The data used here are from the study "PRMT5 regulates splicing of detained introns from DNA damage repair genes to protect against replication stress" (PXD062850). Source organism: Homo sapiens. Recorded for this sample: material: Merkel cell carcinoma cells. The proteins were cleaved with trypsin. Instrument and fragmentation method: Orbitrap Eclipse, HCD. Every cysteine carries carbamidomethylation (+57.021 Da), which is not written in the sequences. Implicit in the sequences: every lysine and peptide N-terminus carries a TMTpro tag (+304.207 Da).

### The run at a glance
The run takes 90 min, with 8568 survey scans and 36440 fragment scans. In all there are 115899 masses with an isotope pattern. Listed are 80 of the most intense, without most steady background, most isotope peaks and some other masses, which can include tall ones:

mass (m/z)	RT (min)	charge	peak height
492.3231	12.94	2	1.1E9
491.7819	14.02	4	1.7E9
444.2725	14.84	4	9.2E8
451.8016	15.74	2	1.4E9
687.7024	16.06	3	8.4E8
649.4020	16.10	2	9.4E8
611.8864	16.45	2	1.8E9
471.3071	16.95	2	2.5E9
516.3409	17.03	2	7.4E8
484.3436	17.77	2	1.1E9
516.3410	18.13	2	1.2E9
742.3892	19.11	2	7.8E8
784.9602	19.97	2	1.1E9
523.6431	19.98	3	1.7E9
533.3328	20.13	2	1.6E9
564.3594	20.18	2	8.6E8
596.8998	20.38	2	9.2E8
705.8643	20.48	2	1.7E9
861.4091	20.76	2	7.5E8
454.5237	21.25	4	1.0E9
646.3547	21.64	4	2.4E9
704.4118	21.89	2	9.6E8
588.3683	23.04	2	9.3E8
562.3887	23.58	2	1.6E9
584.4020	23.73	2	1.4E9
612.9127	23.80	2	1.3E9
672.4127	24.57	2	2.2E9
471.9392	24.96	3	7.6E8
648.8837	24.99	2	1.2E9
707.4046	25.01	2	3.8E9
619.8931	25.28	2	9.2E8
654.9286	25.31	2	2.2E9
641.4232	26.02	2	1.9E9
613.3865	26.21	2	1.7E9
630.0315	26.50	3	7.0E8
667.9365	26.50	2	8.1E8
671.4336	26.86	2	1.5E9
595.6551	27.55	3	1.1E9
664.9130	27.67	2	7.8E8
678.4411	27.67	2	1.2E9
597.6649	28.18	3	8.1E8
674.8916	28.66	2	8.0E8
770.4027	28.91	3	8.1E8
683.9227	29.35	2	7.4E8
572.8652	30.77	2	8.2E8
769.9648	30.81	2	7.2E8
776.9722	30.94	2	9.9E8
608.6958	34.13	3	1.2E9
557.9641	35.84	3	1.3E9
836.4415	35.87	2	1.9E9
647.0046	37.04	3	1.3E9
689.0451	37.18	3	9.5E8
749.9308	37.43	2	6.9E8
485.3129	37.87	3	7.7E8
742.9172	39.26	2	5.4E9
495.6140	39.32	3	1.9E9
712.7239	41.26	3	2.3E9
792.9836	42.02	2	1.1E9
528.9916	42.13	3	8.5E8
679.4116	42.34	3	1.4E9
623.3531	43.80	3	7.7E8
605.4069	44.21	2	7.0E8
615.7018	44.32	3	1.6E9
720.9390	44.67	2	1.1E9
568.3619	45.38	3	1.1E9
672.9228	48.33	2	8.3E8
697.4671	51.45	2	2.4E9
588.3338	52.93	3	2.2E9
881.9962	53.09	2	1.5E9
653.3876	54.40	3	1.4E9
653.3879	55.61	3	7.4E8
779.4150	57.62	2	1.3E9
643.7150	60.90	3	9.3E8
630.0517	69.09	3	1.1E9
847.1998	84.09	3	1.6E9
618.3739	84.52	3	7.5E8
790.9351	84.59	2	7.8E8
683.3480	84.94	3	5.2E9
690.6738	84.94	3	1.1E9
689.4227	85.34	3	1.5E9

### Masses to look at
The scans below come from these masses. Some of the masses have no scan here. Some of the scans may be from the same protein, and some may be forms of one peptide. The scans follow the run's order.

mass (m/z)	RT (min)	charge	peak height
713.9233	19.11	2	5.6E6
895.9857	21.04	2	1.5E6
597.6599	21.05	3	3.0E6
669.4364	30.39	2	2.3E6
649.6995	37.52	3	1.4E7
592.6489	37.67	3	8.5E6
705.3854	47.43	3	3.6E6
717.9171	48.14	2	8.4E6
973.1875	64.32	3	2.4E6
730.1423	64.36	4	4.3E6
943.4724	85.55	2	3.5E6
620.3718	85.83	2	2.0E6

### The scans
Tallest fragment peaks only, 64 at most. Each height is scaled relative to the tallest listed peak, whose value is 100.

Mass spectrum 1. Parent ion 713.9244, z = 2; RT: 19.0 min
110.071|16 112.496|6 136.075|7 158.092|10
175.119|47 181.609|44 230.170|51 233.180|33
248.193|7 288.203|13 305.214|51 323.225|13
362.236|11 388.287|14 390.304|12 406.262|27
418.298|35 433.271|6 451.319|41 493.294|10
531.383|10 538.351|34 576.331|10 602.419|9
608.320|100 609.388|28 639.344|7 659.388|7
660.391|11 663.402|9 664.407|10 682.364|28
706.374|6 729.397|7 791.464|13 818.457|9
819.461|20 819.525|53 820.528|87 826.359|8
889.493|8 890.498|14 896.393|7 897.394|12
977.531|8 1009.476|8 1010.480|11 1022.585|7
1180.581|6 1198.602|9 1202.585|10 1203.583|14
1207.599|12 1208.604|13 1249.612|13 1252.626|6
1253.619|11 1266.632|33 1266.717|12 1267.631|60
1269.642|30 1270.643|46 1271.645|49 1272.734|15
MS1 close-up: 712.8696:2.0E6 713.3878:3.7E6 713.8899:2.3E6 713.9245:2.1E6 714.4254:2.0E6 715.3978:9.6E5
Call: TSDPLASK
Conf.: 99%
From: Glutamine and serine-rich protein 1 (QSER1, Q2KHR3)
Annotation: 451.319 y1, 538.351 y2, 609.388 y3, 819.525 y5, 406.262 b1, 493.294 b2, 608.320 b3, 818.457 b5, 889.493 b6, 305.214 whole tag

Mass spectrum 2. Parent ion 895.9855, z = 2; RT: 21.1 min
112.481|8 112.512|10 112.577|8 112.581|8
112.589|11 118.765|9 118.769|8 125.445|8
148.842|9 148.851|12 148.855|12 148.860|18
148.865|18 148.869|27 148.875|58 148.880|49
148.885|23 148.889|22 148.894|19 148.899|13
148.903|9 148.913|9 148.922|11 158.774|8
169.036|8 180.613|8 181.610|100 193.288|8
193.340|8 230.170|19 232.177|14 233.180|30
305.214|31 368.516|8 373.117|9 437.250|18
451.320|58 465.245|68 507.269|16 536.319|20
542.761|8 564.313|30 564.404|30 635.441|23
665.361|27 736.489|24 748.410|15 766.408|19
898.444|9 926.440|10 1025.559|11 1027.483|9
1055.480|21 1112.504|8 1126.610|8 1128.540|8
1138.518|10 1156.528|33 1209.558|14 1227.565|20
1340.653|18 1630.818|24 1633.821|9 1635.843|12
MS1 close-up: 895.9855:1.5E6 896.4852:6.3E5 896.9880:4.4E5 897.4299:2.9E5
Call: CVTTCETALK
Conf.: 99%
From: Bifunctional polynucleotide phosphatase/kinase (PNKP, Q96T60)
Annotation: 451.320 y1, 564.404 y2, 635.441 y3, 736.489 y4, 1025.559 y6, 1126.610 y7, 465.245 b1, 564.313 b2, 665.361 b3, 766.408 b4, 926.440 b5, 1055.480 b6, 1156.528 b7, 1227.565 b8, 1340.653 b9, 1138.518 b7-H2O, 1209.558 b8-H2O, 437.250 a1, 536.319 a2, 898.444 a5, 1027.483 a6, 1128.540 a7, 305.214 whole tag

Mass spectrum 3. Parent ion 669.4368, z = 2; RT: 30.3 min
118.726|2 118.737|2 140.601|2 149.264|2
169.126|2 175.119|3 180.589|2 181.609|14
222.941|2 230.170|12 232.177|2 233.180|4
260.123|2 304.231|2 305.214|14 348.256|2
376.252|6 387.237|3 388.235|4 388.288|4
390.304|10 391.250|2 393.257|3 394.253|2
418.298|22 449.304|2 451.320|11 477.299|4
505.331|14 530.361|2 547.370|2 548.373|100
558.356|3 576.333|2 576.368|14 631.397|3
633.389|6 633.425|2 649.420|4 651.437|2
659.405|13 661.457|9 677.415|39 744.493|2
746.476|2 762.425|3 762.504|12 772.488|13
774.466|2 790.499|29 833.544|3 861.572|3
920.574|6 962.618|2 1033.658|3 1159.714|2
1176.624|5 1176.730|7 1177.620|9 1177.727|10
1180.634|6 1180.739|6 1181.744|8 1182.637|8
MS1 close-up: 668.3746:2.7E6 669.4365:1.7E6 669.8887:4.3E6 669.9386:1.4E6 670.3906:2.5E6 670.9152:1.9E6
Call: ISATIPK
Conf.: 60%
Close rivals: LSATIPK (prob. 40%)
These differ only by I and L, which have the same mass.
From: Condensin complex subunit 2 (NCAPH, Q15003) (or a close relative)
Annotation for the leading candidate: 451.320 y1, 548.373 y2, 661.457 y3, 762.504 y4, 833.544 y5, 920.574 y6, 418.298 b1, 505.331 b2, 576.368 b3, 677.415 b4, 790.499 b5, 530.361 y2-H2O, 744.493 y4-H2O, 558.356 b3-H2O, 659.405 b4-H2O, 772.488 b5-H2O, 390.304 a1, 649.420 a4, 260.123 int(SAT), 305.214 whole tag

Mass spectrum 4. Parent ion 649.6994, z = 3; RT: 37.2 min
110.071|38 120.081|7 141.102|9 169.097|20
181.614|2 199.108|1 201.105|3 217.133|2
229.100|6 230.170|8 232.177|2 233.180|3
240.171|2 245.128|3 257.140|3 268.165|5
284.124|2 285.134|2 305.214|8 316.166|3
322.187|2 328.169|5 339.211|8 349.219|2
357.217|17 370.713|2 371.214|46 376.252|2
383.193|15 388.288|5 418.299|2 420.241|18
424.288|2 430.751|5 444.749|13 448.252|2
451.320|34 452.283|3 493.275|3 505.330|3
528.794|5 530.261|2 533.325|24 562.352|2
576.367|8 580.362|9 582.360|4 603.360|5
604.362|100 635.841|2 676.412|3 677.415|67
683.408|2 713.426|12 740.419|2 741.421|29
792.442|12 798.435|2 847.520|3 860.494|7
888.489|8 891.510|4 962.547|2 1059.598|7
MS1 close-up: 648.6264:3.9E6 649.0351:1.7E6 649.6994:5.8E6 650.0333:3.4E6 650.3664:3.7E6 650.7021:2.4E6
Call: DLAHFPAVDPEK
Conf.: 99%
From: Protein O-glucosyltransferase 2 (POGLUT2, Q6UW63)
Annotation: 451.320 y1, 580.362 y2, 677.415 y3, 339.211 y3^2, 792.442 y4, 891.510 y5, 962.547 y6, 1059.598 y7, 420.241 b1, 533.325 b2, 604.362 b3, 741.421 b4, 371.214 b4^2, 888.489 b5, 444.749 b5^2, 493.275 b6^2, 528.794 b7^2, 635.841 b9^2, 562.352 y2-H2O, 505.330 a2, 576.367 a3, 713.426 a4, 860.494 a5, 141.102 int(PA-CO), 169.097 int(PA), 217.133 int(FP-CO), 245.128 int(FP), 257.140 int(HF-CO), 268.165 int(PAV), 285.134 int(HF), 316.166 int(FPA), 322.187 int(LAH), 383.193 int(PAVD), 110.071 H immonium, 120.081 F immonium, 305.214 whole tag

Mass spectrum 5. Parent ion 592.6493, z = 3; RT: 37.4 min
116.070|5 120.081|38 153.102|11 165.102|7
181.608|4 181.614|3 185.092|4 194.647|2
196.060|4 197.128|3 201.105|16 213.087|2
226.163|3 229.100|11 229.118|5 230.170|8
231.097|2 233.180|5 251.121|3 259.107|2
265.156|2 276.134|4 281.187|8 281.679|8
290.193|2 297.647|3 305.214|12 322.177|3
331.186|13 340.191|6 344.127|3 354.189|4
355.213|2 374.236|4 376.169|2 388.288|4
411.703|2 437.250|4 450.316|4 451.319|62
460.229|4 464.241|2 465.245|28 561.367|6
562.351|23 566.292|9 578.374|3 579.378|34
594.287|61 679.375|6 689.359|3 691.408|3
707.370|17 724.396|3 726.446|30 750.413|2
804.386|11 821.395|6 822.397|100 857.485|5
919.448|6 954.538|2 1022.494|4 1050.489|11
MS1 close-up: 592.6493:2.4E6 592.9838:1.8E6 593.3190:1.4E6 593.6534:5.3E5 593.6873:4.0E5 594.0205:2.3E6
Call: CEIDPMFQK
Conf.: 99%
From: Condensin complex subunit 2 (NCAPH, Q15003)
Annotation: 451.319 y1, 226.163 y1^2, 579.378 y2, 290.193 y2^2, 726.446 y3, 857.485 y4, 954.538 y5, 465.245 b1, 594.287 b2, 707.370 b3, 822.397 b4, 919.448 b5, 1050.489 b6, 561.367 y2-H2O, 562.351 y2-NH3, 281.679 y2-NH3^2, 355.213 y3-NH3^2, 689.359 b3-H2O, 804.386 b4-H2O, 437.250 a1, 566.292 a2, 679.375 a3, 1022.494 a6, 185.092 int(DP-CO), 201.105 int(PM-CO), 213.087 int(DP), 229.100 int(PM), 229.118 int(ID), 276.134 int(FQ), 344.127 int(DPM), 376.169 int(PMF), 120.081 F immonium, 305.214 whole tag

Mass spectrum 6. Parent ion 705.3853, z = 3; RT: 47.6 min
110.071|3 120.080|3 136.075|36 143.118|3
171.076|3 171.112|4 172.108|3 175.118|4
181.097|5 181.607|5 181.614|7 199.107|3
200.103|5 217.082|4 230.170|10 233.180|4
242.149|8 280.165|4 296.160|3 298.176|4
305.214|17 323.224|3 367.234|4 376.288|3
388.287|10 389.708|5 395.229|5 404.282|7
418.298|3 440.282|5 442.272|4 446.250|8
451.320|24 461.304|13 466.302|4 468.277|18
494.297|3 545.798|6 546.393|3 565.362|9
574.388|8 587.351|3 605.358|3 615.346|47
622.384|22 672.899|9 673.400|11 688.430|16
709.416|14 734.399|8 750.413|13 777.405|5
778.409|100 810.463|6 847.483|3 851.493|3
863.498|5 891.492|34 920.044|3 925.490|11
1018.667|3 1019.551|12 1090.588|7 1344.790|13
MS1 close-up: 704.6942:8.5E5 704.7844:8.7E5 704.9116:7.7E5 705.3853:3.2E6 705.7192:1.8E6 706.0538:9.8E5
Call: YFYIQAVDTSGNK
Conf.: 99%
From: Protein O-glucosyltransferase 2 (POGLUT2, Q6UW63)
Annotation: 451.320 y1, 565.362 y2, 622.384 y3, 709.416 y4, 810.463 y5, 925.490 y6, 446.250 y10^3, 468.277 b1, 615.346 b2, 778.409 b3, 891.492 b4, 1019.551 b5, 1090.588 b6, 605.358 y3-NH3, 440.282 a1, 587.351 a2, 863.498 a4, 143.118 int(AV-CO), 171.112 int(AV), 172.108 int(QA-CO), 200.103 int(QA), 217.082 int(DT), 242.149 int(IQ), 120.080 F immonium, 136.075 Y immonium, 305.214 whole tag

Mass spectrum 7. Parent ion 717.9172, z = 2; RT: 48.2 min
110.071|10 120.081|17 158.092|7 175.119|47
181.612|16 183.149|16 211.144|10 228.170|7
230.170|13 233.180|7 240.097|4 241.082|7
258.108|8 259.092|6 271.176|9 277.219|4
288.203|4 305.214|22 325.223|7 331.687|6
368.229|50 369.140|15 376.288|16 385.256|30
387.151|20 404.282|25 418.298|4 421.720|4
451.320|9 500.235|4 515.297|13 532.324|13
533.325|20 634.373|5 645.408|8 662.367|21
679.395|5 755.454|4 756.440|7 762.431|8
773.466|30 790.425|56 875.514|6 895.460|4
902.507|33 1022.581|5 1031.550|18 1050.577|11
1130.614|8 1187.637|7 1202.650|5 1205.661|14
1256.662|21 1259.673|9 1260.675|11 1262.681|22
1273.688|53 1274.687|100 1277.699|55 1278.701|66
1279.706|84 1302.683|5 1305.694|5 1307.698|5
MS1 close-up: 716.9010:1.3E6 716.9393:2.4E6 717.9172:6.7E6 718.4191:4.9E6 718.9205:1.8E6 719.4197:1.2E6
Call: VEEQLFPLR
Conf.: 99%
From: RNA polymerase II subunit A C-terminal domain phosphatase (CTDP1, Q9Y5B0)
Annotation: 175.119 y1, 288.203 y2, 385.256 y3, 532.324 y4, 645.408 y5, 773.466 y6, 902.507 y7, 1031.550 y8, 404.282 b1, 533.325 b2, 662.367 b3, 790.425 b4, 1050.577 b6, 158.092 y1-NH3, 271.176 y2-NH3, 368.229 y3-NH3, 515.297 y4-NH3, 756.440 y6-NH3, 1130.614 b7-NH3, 376.288 a1, 634.373 a3, 762.431 a4, 1022.581 a6, 369.140 int(EEQ-H2O), 387.151 int(EEQ), 500.235 int(EEQL), 120.081 F immonium, 305.214 whole tag

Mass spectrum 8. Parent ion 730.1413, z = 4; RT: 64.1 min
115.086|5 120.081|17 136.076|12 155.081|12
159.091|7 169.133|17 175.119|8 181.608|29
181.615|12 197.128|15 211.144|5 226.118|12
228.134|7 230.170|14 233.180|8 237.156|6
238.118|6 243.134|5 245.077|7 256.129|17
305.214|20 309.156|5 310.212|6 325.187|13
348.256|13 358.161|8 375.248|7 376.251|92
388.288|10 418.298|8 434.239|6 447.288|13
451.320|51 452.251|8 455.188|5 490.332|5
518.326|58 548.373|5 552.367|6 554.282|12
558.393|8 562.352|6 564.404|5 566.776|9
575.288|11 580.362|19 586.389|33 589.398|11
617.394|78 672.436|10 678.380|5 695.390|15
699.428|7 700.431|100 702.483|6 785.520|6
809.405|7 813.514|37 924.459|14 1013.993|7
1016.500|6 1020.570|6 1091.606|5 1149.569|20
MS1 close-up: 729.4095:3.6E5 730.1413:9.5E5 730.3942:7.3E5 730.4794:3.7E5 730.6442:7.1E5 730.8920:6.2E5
Call: APLNIPGTPVLEDFPQNDDEK
Conf.: 90%
From: Condensin complex subunit 2 (NCAPH, Q15003)
Annotation: 451.320 y1, 580.362 y2, 695.390 y3, 924.459 y5, 1149.569 y7, 575.288 y7^2, 376.251 b1, 586.389 b3, 700.431 b4, 813.514 b5, 562.352 y2-H2O, 566.776 y7-NH3^2, 348.256 a1, 558.393 a3, 672.436 a4, 785.520 a5, 155.081 int(PG), 169.133 int(PV-CO), 197.128 int(PV), 211.144 int(PL), 226.118 int(PQ), 228.134 int(LN), 238.118 int(PGT-H2O), 243.134 int(LE), 245.077 int(ED), 256.129 int(PGT), 310.212 int(PVL), 325.187 int(PLN), 358.161 int(LED), 452.251 int(PGTPV), 455.188 int(PQND), 554.282 int(PVLED), 120.081 F immonium, 305.214 whole tag

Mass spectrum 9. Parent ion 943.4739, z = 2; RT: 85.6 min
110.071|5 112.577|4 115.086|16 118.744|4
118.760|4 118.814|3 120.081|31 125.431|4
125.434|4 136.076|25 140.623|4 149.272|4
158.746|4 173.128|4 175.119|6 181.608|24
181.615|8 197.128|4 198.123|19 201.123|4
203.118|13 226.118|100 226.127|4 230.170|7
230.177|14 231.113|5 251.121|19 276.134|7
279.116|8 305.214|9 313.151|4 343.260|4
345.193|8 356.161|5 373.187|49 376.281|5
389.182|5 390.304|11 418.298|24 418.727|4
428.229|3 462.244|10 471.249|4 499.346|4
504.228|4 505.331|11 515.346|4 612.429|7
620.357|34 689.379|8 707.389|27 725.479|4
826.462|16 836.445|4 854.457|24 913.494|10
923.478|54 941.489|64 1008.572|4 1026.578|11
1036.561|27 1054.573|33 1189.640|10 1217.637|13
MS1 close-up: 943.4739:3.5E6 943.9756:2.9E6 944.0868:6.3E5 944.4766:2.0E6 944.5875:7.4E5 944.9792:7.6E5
Call: LSDSFSLYPQFMF
Conf.: 99%
From: Protein transport protein Sec23B (SEC23B, Q15437)
Annotation: 418.298 b1, 505.331 b2, 620.357 b3, 707.389 b4, 854.457 b5, 941.489 b6, 1054.573 b7, 1217.637 b8, 279.116 y2-H2O, 689.379 b4-H2O, 836.445 b5-H2O, 923.478 b6-H2O, 1036.561 b7-H2O, 390.304 a1, 826.462 a5, 913.494 a6, 1026.578 a7, 1189.640 a8, 173.128 int(SL-CO), 198.123 int(PQ-CO), 201.123 int(SL), 226.118 int(PQ), 276.134 int(QF), 373.187 int(PQF), 389.182 int(YPQ), 504.228 int(PQFM), 120.081 F immonium, 136.076 Y immonium, 305.214 whole tag

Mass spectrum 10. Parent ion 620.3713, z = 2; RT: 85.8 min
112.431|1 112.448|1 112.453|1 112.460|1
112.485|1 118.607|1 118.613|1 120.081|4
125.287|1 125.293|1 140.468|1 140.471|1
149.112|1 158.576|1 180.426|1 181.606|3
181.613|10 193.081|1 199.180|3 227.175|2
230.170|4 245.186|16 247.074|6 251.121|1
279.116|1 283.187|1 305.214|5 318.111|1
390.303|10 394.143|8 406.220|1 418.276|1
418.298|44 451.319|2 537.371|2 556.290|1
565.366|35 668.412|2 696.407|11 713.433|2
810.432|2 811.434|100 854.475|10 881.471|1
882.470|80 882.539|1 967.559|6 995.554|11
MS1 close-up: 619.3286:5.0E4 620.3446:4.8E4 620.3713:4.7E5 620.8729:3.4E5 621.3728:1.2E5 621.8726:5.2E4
Call: IFMDAILL
Conf.: 99%
From: Protein O-glucosyltransferase 2 (POGLUT2, Q6UW63)
Annotation: 245.186 y2, 418.298 b1, 565.366 b2, 696.407 b3, 811.434 b4, 882.470 b5, 995.554 b6, 227.175 y2-H2O, 390.303 a1, 537.371 a2, 668.412 a3, 854.475 a5, 967.559 a6, 247.074 int(MD), 251.121 int(FM-CO), 279.116 int(FM), 318.111 int(MDA), 394.143 int(FMD), 120.081 F immonium, 305.214 whole tag

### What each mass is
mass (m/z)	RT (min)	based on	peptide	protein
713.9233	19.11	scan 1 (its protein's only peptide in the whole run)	TSDPLASK	QSER1 (rests on one peptide)
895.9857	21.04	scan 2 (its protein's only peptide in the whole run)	CVTTCETALK	PNKP (rests on one peptide)
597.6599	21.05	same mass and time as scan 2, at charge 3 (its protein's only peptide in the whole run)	CVTTCETALK	PNKP (rests on one peptide)
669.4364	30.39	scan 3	ISATIPK (I or L uncertain)	NCAPH (or a close relative)
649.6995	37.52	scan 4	DLAHFPAVDPEK	POGLUT2
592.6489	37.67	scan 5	CEIDPMFQK	NCAPH
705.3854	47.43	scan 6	YFYIQAVDTSGNK	POGLUT2
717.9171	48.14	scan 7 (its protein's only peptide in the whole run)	VEEQLFPLR	CTDP1 (rests on one peptide)
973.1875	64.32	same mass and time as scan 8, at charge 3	APLNIPGTPVLEDFPQNDDEK	NCAPH
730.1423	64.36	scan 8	APLNIPGTPVLEDFPQNDDEK	NCAPH
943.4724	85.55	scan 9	LSDSFSLYPQFMF	SEC23B
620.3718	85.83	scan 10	IFMDAILL	POGLUT2

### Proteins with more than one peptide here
- Scans 3, 5 and 8: 3 peptides of Condensin complex subunit 2 (NCAPH, Q15003). These scans cover residues 42-62, 95-101 and 239-247 of its 741 residues. 1 of the peptides could also come from a close relative.
- Scans 4, 6 and 10: 3 peptides of Protein O-glucosyltransferase 2 (POGLUT2, Q6UW63). These scans cover residues 49-61, 163-174 and 212-219 of its 502 residues.